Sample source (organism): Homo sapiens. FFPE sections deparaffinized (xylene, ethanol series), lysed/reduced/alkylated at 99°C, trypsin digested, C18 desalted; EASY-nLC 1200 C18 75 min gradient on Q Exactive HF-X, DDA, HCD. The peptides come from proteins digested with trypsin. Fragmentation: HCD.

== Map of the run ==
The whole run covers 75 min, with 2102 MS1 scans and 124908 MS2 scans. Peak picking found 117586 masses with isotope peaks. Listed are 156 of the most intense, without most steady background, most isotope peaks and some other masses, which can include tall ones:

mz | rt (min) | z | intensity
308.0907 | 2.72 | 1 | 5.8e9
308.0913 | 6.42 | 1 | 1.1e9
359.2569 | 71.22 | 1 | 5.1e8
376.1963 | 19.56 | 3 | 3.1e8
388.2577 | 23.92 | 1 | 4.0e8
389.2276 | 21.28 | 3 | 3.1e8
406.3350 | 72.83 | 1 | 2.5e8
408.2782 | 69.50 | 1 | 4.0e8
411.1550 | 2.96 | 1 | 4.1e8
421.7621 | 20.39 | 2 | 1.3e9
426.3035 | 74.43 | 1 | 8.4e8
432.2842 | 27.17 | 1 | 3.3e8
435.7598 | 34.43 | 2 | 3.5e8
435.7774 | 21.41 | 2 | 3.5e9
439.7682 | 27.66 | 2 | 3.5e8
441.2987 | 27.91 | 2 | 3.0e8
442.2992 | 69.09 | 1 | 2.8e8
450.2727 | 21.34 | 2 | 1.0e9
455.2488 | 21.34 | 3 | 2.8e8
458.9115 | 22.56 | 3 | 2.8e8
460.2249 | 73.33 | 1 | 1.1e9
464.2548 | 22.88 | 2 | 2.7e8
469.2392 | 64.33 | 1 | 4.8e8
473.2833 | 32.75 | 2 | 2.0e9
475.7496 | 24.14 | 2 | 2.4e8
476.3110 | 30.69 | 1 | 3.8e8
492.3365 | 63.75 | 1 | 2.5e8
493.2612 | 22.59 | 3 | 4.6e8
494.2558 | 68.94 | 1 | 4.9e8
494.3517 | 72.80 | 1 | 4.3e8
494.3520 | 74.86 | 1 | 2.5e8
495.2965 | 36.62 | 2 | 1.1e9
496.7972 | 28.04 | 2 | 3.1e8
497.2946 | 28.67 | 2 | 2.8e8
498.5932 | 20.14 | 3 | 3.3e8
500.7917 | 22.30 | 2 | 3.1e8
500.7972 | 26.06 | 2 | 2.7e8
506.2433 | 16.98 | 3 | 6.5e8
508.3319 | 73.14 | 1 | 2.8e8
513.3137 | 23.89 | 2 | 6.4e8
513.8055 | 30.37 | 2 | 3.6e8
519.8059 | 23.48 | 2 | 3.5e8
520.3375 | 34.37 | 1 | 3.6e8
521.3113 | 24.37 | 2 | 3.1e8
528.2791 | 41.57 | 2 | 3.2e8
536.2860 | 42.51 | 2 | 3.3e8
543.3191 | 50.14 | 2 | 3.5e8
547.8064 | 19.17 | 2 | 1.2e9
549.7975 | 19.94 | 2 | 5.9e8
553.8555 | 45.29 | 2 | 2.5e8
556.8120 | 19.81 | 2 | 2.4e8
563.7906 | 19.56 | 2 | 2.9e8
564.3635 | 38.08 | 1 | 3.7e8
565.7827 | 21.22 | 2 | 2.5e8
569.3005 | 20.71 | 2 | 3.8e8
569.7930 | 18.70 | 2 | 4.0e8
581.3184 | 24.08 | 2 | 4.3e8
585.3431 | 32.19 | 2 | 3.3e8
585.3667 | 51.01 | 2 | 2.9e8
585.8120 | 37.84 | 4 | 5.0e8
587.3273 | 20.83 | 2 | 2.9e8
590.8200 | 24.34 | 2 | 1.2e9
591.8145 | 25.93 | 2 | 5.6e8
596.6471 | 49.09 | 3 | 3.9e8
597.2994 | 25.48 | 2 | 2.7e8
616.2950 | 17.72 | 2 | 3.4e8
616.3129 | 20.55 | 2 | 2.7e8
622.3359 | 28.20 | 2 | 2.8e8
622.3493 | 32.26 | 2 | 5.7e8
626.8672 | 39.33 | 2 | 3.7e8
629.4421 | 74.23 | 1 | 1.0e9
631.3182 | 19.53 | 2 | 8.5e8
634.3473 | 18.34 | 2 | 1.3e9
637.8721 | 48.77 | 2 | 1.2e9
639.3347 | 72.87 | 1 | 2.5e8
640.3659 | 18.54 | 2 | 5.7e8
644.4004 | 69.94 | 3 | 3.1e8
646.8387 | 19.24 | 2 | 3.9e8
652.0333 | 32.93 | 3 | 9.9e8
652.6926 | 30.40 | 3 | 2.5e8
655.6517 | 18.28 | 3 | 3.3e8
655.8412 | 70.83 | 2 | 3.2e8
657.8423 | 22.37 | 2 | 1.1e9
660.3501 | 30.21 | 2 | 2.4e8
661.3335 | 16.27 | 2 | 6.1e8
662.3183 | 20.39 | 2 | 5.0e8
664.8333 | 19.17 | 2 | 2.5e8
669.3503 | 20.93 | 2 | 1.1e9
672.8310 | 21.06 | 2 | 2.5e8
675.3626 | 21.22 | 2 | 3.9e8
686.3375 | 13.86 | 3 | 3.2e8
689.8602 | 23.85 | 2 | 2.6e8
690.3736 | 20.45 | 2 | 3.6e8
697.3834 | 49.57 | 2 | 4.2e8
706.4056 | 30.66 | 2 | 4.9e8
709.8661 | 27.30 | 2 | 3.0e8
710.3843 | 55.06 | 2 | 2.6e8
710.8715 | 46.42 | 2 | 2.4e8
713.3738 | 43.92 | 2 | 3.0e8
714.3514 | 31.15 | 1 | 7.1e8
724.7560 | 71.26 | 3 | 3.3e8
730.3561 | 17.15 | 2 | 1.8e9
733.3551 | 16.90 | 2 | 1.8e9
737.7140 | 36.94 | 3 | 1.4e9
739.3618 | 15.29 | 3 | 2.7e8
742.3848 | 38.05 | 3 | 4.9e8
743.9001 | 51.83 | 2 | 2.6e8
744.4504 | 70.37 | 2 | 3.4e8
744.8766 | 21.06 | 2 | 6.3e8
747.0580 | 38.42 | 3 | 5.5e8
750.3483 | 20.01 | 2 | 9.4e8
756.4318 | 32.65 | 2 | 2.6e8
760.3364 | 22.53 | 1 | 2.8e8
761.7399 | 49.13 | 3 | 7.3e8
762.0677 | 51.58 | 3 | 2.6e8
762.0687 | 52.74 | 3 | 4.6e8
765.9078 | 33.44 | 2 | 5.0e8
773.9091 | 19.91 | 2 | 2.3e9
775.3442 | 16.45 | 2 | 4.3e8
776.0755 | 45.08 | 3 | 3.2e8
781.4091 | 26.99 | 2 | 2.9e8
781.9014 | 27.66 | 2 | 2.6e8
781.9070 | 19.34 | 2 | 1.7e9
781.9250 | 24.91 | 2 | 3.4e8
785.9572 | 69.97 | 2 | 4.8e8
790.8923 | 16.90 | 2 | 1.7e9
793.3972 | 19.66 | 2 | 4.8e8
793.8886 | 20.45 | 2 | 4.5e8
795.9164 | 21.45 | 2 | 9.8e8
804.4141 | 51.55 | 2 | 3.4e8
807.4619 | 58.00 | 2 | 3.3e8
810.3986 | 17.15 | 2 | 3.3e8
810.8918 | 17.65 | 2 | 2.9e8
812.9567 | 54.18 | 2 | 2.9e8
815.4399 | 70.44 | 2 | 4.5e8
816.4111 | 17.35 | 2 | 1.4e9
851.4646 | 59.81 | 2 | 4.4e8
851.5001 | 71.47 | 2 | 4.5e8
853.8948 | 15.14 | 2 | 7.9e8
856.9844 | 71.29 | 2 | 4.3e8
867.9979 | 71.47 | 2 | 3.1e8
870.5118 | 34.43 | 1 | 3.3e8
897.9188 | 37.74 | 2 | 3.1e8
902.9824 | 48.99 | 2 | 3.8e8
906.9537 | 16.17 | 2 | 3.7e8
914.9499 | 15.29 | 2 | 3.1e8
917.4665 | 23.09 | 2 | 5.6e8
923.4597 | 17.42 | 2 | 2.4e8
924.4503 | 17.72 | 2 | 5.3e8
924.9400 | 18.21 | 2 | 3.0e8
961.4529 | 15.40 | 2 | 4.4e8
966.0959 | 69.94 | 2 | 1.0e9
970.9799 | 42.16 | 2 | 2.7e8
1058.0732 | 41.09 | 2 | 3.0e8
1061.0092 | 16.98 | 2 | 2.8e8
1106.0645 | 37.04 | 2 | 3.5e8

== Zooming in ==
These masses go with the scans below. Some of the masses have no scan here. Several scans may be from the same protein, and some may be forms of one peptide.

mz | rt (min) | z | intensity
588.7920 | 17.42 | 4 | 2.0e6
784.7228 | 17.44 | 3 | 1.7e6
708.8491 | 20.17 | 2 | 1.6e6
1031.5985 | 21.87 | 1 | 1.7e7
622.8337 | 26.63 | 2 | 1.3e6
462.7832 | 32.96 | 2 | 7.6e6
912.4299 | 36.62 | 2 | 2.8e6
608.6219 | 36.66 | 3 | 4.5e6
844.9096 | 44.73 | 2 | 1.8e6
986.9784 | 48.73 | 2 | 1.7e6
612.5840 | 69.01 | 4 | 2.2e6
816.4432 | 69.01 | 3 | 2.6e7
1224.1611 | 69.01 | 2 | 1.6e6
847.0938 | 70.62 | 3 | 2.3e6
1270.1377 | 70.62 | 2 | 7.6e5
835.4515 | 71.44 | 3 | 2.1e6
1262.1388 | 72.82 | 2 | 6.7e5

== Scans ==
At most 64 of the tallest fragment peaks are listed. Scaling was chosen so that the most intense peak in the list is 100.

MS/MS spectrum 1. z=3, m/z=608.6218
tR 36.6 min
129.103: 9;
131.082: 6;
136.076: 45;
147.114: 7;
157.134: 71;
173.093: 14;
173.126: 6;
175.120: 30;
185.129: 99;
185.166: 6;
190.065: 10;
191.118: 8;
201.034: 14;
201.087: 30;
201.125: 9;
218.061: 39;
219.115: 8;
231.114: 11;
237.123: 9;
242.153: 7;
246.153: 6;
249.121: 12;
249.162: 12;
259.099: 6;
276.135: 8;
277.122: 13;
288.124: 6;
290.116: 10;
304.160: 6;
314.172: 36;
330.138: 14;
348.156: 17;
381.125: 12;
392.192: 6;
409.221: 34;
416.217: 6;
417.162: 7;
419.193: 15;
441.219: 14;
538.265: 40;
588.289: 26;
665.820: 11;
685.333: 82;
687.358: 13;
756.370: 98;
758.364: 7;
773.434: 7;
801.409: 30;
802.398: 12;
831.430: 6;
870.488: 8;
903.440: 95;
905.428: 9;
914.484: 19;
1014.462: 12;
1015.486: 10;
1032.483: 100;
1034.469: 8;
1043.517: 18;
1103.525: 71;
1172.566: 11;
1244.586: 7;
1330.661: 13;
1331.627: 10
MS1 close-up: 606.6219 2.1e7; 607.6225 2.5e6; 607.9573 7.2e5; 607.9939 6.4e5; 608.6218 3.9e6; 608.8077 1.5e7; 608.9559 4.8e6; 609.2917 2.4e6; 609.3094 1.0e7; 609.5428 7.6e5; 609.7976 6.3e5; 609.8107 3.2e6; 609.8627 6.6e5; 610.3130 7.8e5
Assignment: GC[+57.0215]YLSAEELNVFHER 99%
From: Guanine deaminase (GDA, Q9Y2T3)
Fragment matches:
136.08: immonium Y
175.12: y1
190.07: a2
218.06: b2
304.16: y2
381.13: b3
392.19: y6-H2O++
417.16: int SAEE
441.22: y3
588.29: y4
665.82: y11++
687.36: y5
801.41: y6
914.48: y7
1043.52: y8
1172.57: y9
1330.66: y11

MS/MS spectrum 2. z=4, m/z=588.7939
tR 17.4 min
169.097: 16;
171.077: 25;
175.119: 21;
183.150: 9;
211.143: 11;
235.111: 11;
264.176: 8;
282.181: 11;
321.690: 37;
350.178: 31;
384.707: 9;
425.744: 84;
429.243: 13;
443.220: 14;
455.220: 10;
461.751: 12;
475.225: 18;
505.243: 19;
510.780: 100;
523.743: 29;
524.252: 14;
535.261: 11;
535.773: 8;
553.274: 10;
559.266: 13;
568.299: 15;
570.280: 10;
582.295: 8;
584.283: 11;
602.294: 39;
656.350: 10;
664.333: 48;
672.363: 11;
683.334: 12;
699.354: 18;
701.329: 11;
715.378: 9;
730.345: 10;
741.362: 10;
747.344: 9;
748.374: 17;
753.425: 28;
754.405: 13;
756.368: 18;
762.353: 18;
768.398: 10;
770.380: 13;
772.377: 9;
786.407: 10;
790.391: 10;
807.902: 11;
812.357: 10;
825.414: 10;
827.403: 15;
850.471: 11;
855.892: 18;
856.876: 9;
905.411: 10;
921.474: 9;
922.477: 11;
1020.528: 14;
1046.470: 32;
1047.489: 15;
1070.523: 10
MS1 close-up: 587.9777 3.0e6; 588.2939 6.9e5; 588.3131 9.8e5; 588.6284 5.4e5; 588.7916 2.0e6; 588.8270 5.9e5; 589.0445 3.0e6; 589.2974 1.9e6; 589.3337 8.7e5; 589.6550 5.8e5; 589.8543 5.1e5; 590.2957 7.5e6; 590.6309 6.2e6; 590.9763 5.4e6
Assignment: GGVGTTPASEPAPLAPHEDHQQR 90%
From: Calmin (CLMN, Q96JQ2)
Fragment matches:
175.12: y1
282.18: int APL
443.22: y11+++
455.22: b6-H2O
523.74: y8++
559.27: y9++
568.30: y4
570.28: b7
584.28: precursor-H2O++++
664.33: y11++
683.33: y5
748.37: y13++
812.36: y6
1046.47: y8

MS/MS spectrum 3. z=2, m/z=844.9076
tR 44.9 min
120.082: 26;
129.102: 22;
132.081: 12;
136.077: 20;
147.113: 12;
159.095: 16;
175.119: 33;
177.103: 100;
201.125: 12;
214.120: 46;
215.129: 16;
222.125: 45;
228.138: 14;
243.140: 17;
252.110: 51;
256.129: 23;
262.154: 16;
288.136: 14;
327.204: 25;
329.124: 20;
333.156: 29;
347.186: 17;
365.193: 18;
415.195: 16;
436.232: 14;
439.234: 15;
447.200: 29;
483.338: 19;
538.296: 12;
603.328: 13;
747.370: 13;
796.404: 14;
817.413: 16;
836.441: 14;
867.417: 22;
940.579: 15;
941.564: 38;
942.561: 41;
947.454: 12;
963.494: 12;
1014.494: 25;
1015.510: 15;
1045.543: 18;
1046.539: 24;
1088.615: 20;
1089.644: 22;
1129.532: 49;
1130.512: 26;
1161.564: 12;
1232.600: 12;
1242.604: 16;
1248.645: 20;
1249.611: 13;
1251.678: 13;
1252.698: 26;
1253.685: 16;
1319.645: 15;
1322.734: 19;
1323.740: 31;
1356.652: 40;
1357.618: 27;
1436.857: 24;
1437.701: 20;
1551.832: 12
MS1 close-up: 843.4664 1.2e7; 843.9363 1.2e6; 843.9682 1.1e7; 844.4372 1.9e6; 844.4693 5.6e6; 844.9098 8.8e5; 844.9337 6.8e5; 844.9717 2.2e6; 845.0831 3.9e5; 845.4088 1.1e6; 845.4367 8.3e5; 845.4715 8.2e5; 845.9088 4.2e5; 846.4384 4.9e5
Assignment: [+57.0215]-FQNIDFAEEVYTR 70%
From: Guanine deaminase (GDA, Q9Y2T3), if the peptide is right
Fragment matches:
120.08: immonium F
136.08: immonium Y
175.12: y1
177.10: a1
333.16: b2
439.23: y3
447.20: b3
538.30: y4
867.42: y7
1014.49: y8
1129.53: y9
1242.60: y10
1356.65: y11

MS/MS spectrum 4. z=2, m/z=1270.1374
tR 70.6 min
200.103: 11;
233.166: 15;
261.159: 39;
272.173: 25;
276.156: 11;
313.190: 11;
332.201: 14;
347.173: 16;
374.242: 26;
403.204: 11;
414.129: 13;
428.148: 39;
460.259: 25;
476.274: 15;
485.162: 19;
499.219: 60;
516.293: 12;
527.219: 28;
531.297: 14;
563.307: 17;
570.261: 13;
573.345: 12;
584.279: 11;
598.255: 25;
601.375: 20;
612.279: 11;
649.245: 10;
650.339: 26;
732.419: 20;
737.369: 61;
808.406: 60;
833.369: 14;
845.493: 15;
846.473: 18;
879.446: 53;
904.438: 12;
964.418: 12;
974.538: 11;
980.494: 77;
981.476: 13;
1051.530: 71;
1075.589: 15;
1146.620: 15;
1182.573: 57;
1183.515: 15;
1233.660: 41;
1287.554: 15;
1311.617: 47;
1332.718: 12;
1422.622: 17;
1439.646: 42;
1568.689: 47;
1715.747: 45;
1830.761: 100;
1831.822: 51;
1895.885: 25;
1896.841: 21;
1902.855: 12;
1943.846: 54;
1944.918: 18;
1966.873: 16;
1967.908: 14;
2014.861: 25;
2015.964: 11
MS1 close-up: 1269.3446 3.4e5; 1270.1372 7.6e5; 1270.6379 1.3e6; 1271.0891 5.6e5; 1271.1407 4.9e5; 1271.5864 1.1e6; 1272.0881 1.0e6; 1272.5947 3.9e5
Assignment: LFAQLAGDDM[+15.9949]EVSATELMNILNK 99%
From: Calpain small subunit 1 (CAPNS1, P04632)
Fragment matches:
233.17: a2
261.16: b2
332.20: b3
374.24: y3
460.26: b4
573.35: b5
601.38: y5
732.42: y6
845.49: y7
974.54: y8
1075.59: y9
1146.62: y10
1233.66: y11
1332.72: y12
1895.89: y17
1966.87: y18

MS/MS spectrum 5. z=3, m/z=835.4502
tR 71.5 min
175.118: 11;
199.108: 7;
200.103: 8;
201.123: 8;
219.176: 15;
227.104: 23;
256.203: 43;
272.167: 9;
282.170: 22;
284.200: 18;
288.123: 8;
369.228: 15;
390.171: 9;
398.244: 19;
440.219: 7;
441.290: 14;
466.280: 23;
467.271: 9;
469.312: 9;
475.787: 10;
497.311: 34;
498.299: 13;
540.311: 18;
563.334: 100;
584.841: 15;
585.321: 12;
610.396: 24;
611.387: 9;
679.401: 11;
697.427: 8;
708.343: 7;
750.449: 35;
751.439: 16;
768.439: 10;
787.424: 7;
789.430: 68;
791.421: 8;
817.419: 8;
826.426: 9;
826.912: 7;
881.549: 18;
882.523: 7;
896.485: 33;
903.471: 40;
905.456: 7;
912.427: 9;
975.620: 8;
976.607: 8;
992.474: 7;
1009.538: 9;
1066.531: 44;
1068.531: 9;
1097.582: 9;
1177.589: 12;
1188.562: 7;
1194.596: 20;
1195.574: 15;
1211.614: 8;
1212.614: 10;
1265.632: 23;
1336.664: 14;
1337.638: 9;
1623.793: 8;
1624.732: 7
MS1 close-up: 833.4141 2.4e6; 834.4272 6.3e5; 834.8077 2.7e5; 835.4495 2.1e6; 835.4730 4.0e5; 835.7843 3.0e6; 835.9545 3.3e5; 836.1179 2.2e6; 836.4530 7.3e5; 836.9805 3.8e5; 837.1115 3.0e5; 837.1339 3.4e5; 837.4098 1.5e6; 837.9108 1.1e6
Assignment: [+57.0215]-ILGGVISAISEAAAQYNPEPPPPR 65%
From: Calpain small subunit 1 (CAPNS1, P04632), if the peptide is right
Fragment matches:
175.12: y1
199.11: int PE-CO
200.10: int AQ
201.12: int IS
227.10: int PE
256.20: a2
282.17: y5++
284.20: b2
369.23: y3
398.24: b4
466.28: y4
469.31: a5
497.31: b5
563.33: y5
610.40: b6
697.43: b7
750.45: b8-H2O
789.43: y7
881.55: b9
903.47: y8
1066.53: y9
1194.60: y10
1265.63: y11
1336.66: y12
1623.79: y15

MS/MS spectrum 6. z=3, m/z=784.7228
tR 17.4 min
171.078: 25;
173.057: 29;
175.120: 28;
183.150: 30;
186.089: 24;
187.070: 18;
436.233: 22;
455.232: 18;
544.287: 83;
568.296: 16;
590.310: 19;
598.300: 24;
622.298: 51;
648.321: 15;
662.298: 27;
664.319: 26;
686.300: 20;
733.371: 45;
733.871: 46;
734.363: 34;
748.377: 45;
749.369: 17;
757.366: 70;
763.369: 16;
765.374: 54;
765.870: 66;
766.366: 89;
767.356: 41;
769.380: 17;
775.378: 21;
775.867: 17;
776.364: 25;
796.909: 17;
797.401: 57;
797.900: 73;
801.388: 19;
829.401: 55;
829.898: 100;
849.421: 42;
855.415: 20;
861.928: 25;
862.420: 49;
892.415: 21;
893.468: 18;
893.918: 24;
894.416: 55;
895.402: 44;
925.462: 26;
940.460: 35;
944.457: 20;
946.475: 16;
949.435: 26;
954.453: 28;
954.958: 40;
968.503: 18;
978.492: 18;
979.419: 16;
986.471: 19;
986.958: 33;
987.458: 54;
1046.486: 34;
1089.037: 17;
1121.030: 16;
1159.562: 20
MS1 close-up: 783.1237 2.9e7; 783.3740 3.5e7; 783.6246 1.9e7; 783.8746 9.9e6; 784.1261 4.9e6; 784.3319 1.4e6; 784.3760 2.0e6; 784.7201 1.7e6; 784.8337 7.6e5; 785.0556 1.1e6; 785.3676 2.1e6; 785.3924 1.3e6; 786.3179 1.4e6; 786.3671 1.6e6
The same neutral mass as scan 2, at another charge and at about the same time. Recurring here: scan 2's y1, y4, y8, y11++ and y13++.
Assignment: GGVGTTPASEPAPLAPHEDHQQR 90%
From: Calmin (CLMN, Q96JQ2)
Fragment matches:
175.12: y1
455.23: b6-H2O
568.30: y4
664.32: y11++
748.38: y13++
940.46: y17++
949.44: y7
954.45: b11
1046.49: y8

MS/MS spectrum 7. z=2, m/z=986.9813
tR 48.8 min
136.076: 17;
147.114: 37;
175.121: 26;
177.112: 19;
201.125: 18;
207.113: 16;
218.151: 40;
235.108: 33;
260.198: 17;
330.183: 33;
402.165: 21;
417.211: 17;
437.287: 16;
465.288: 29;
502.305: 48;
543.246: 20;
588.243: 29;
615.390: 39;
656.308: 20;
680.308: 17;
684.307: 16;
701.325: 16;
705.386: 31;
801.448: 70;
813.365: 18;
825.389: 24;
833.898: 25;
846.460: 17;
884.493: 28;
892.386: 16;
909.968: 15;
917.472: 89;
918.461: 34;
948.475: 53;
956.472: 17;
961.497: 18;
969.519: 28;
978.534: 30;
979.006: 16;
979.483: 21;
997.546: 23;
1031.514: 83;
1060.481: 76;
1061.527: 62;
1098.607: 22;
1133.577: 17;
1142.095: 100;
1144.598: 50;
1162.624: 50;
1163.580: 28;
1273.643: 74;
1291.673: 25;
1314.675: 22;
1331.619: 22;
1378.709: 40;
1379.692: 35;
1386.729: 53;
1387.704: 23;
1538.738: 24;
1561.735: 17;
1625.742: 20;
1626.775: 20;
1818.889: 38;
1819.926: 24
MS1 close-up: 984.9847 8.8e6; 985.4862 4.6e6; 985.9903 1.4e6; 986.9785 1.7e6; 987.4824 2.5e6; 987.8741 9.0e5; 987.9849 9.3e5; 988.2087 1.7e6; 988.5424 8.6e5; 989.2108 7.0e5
Assignment: FSLSC[+57.0215]SETLM[+15.9949]GELGNIAK 99%
From: Guanine deaminase (GDA, Q9Y2T3)
Fragment matches:
147.11: y1
201.13: y2-NH3
207.11: a2
218.15: y2
235.11: b2
330.18: b3-H2O
417.21: b4-H2O
502.31: y5
615.39: y6
801.45: y8
813.37: y15++
884.49: y9-CH4SO
948.48: y9
1144.60: y11-H2O
1162.62: y11
1273.64: y12-H2O
1291.67: y12
1378.71: y13
1538.74: y14
1625.74: y15

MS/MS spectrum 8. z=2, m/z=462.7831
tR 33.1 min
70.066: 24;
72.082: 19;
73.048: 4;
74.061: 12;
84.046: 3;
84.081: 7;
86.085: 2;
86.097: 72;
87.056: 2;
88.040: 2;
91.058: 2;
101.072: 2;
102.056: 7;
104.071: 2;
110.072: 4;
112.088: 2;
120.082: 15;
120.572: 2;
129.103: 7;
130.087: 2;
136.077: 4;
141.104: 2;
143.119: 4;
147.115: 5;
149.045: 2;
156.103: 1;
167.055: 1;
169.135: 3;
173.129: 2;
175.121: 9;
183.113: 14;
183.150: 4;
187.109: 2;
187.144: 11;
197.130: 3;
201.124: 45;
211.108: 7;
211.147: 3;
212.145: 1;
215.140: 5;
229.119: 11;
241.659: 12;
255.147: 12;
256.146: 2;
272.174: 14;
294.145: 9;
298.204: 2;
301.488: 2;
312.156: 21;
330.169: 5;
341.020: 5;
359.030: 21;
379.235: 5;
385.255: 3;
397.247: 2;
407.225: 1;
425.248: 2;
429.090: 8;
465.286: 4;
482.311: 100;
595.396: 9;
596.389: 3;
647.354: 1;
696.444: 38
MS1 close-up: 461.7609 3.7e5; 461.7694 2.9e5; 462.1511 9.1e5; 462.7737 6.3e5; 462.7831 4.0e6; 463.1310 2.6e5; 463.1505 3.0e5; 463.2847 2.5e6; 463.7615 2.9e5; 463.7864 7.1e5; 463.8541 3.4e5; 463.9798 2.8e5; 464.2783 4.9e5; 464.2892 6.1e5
Assignment: EVTLPLPR 99%
From: Collagen alpha-1(XII) chain (COL12A1, Q99715)
Fragment matches:
70.07: immonium P
72.08: immonium V
74.06: immonium T
84.05: immonium E-H2O
86.10: immonium L/I
102.06: a1
112.09: immonium R-NH3
175.12: y1
183.15: int LP-CO
187.14: int TL-CO
197.13: int TL-H2O
201.12: a2
211.11: b2-H2O
211.15: int LP
215.14: int TL
229.12: b2
241.66: y4++
255.15: y2-NH3
272.17: y2
298.20: y5++
312.16: b3-H2O
330.17: b3
385.26: y3
425.25: b4-H2O
465.29: y4-NH3
482.31: y4
595.40: y5
696.44: y6

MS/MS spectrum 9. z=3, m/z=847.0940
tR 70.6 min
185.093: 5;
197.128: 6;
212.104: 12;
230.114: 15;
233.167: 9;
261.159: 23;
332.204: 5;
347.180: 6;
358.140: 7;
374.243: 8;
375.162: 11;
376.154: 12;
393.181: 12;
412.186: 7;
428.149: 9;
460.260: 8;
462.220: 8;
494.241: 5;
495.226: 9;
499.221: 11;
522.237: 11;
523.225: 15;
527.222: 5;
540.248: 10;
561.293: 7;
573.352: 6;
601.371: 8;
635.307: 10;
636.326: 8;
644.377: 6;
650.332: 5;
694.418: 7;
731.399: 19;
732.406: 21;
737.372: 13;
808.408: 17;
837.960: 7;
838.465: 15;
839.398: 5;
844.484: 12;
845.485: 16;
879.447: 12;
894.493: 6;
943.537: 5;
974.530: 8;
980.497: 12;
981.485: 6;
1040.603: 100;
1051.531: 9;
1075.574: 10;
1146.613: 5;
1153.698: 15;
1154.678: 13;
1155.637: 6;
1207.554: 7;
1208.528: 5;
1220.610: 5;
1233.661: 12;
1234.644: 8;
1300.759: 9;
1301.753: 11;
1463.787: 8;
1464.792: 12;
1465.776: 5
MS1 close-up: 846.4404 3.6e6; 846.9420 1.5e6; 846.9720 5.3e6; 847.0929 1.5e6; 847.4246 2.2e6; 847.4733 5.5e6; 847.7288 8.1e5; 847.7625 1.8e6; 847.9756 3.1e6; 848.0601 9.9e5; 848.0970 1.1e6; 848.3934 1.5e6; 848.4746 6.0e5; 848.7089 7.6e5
The same neutral mass as scan 4, at another charge and at about the same time. Recurring here: scan 4's y3, y5, y6, y7, y8, y9, y10 and y11.
Assignment: LFAQLAGDDM[+15.9949]EVSATELMNILNK 99%
From: Calpain small subunit 1 (CAPNS1, P04632)
Fragment matches:
233.17: a2
261.16: b2
374.24: y3
460.26: b4
601.37: y5
644.38: b6
732.41: y6
845.49: y7
974.53: y8
1075.57: y9
1146.61: y10
1233.66: y11

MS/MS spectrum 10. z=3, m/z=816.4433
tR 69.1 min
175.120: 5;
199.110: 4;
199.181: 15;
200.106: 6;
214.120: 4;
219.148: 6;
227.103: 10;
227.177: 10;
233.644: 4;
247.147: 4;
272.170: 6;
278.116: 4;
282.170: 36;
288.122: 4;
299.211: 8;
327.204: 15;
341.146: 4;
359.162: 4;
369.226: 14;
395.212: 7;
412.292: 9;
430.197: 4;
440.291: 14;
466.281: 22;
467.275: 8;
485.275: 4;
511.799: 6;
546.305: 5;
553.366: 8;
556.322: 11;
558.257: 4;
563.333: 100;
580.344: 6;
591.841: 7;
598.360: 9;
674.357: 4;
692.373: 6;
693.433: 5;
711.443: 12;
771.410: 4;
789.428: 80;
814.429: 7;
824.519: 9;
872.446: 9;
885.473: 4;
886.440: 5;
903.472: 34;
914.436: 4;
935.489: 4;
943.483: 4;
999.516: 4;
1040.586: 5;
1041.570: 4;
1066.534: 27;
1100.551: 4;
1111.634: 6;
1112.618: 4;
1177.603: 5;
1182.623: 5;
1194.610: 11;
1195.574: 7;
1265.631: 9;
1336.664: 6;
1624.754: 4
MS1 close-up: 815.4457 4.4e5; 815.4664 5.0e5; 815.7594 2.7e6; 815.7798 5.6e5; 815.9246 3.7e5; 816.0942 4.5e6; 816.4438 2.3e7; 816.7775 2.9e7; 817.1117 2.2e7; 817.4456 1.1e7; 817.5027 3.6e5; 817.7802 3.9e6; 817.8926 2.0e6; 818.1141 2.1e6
Assignment: ILGGVISAISEAAAQYNPEPPPPR 99%
From: Calpain small subunit 1 (CAPNS1, P04632)
Fragment matches:
175.12: y1
199.11: int PE-CO
199.18: a2
214.12: int GGV
227.10: int PE
227.18: b2
233.64: y4++
272.17: y2
278.12: int YN
282.17: y5++
288.12: int SEA
327.20: int LGGV
341.15: int NPE
369.23: y3
395.21: y7++
412.29: a5
440.29: b5
466.28: y4
546.31: y5-NH3
553.37: b6
563.33: y5
674.36: y6-H2O
692.37: y6
693.43: b8-H2O
711.44: b8
771.41: y7-H2O
789.43: y7
824.52: b9
885.47: y8-H2O
886.44: y8-NH3
903.47: y8
1040.59: b11
1066.53: y9
1111.63: b12
1194.61: y10
1265.63: y11
1336.66: y12

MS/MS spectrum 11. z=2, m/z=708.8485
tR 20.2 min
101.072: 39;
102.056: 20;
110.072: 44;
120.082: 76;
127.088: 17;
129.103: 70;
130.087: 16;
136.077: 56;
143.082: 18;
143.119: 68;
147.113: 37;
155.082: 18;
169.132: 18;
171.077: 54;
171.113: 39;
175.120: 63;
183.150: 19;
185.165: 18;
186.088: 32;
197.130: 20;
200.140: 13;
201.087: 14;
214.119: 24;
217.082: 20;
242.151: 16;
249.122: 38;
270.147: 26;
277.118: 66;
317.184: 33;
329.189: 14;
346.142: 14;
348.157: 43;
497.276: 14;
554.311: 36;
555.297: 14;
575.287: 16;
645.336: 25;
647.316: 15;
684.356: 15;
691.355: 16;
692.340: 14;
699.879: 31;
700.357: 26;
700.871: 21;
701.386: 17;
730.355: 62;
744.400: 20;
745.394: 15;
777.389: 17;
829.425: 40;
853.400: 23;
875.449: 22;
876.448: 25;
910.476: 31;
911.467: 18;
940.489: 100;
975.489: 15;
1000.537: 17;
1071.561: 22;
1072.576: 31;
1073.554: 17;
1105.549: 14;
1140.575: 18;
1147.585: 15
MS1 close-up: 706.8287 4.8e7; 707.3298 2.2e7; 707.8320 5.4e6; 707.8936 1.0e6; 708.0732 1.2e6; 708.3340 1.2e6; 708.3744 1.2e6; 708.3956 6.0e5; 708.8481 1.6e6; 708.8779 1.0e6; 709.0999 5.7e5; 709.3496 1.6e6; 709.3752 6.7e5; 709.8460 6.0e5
Assignment: FEAEPLPENTNR 90%
From: Phosphatidylinositol 4-kinase type 2-alpha (PI4K2A, Q9BTU6)
Fragment matches:
102.06: immonium E
120.08: immonium F
175.12: y1
249.12: a2
277.12: b2
348.16: b3
730.36: y6
940.49: y8
1140.58: y10

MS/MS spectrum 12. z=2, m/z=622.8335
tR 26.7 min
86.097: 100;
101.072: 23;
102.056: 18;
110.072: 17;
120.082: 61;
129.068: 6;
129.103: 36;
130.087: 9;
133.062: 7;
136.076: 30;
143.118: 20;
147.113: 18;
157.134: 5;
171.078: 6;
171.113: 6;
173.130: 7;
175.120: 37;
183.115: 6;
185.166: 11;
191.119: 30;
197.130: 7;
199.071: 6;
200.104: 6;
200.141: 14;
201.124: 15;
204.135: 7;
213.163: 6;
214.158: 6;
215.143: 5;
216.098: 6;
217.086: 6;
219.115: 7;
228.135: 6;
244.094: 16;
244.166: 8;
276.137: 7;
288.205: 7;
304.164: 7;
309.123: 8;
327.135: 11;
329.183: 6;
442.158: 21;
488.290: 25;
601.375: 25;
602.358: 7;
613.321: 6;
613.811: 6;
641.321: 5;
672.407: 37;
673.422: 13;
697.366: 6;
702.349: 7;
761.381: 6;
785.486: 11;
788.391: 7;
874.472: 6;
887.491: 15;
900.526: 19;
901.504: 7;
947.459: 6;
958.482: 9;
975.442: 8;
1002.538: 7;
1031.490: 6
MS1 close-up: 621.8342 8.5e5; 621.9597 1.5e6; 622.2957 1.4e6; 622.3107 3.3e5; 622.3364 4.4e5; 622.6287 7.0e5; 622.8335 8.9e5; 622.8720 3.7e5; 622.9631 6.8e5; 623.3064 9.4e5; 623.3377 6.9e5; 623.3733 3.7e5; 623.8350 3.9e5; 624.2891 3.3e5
Assignment: ESQDLAIAIER 99%
From: Laminin subunit alpha-1 (LAMA1, P25391)
Fragment matches:
86.10: immonium L/I
101.07: immonium Q
102.06: a1
175.12: y1
199.07: b2-H2O
217.09: b2
304.16: y2
327.14: b3-H2O
442.16: b4-H2O
488.29: y4
601.38: y5
613.81: precursor-H2O++
672.41: y6
785.49: y7
900.53: y8

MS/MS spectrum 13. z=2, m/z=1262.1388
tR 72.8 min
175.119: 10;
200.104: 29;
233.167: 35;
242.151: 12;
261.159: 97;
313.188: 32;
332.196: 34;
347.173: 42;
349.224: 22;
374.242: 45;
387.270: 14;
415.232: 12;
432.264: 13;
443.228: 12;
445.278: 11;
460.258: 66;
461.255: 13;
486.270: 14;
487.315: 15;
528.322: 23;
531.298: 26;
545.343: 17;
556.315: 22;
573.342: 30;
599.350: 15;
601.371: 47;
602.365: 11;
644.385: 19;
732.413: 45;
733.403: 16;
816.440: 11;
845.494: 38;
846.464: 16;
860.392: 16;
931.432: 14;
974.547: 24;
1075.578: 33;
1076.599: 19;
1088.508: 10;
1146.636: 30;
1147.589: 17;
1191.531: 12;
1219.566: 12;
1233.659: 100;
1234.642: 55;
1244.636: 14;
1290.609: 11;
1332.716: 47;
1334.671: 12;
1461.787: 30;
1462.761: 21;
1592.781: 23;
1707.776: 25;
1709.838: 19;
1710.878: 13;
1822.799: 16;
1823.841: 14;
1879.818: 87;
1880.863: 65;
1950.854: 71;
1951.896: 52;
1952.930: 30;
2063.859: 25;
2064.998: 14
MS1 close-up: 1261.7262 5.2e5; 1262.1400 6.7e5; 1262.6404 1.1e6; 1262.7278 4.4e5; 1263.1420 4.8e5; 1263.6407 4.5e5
Relative to scan 9, the neutral mass is about 16.00 Da lighter. Shared peaks include that scan's y3, y5, y6, y7, y8, y9, y10 and y11.
Assignment: LFAQLAGDDMEVSATELMNILNK 99%
From: Calpain small subunit 1 (CAPNS1, P04632)
Fragment matches:
200.10: int AQ
233.17: a2
242.15: int QL
261.16: b2
313.19: int AQL
332.20: b3
347.17: int FAQ
374.24: y3
432.26: a4
443.23: b4-NH3
460.26: b4
487.32: y4
545.34: a5
556.32: b5-NH3
573.34: b5
601.37: y5
644.39: b6
732.41: y6
816.44: b8
845.49: y7
931.43: y17-H2O++
974.55: y8
1075.58: y9
1146.64: y10
1191.53: b11
1233.66: y11
1290.61: b12
1332.72: y12
1461.79: y13
1592.78: y14

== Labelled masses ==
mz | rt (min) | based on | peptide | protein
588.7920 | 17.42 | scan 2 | GGVGTTPASEPAPLAPHEDHQQR | CLMN
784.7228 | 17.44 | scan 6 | GGVGTTPASEPAPLAPHEDHQQR | CLMN
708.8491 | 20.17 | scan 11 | FEAEPLPENTNR | PI4K2A
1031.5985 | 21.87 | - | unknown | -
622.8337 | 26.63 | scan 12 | ESQDLAIAIER | LAMA1
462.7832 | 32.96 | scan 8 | EVTLPLPR | COL12A1
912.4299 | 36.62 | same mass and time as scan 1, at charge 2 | GC[+57.0215]YLSAEELNVFHER | GDA
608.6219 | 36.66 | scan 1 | GC[+57.0215]YLSAEELNVFHER | GDA
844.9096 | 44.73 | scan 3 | [+57.0215]-FQNIDFAEEVYTR (uncertain) | GDA, if the peptide is right
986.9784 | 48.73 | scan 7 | FSLSC[+57.0215]SETLM[+15.9949]GELGNIAK | GDA
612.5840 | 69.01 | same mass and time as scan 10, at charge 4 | ILGGVISAISEAAAQYNPEPPPPR | CAPNS1
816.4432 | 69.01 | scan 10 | ILGGVISAISEAAAQYNPEPPPPR | CAPNS1
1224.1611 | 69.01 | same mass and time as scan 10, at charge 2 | ILGGVISAISEAAAQYNPEPPPPR | CAPNS1
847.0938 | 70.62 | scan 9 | LFAQLAGDDM[+15.9949]EVSATELMNILNK | CAPNS1
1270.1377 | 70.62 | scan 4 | LFAQLAGDDM[+15.9949]EVSATELMNILNK | CAPNS1
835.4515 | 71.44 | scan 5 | [+57.0215]-ILGGVISAISEAAAQYNPEPPPPR (uncertain) | CAPNS1, if the peptide is right
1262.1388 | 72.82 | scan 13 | LFAQLAGDDMEVSATELMNILNK | CAPNS1

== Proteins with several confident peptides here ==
- Scans 1 and 7: 2 peptides of Guanine deaminase (GDA, Q9Y2T3). These scans cover residues 214-231 and 280-294 of its 454 residues. Scan 3 may belong here too.
- Scans 4, 9, 10 and 13: 2 peptides of Calpain small subunit 1 (CAPNS1, P04632). These scans cover residues 61-84 and 104-126 of its 268 residues. Scan 5 may belong here too.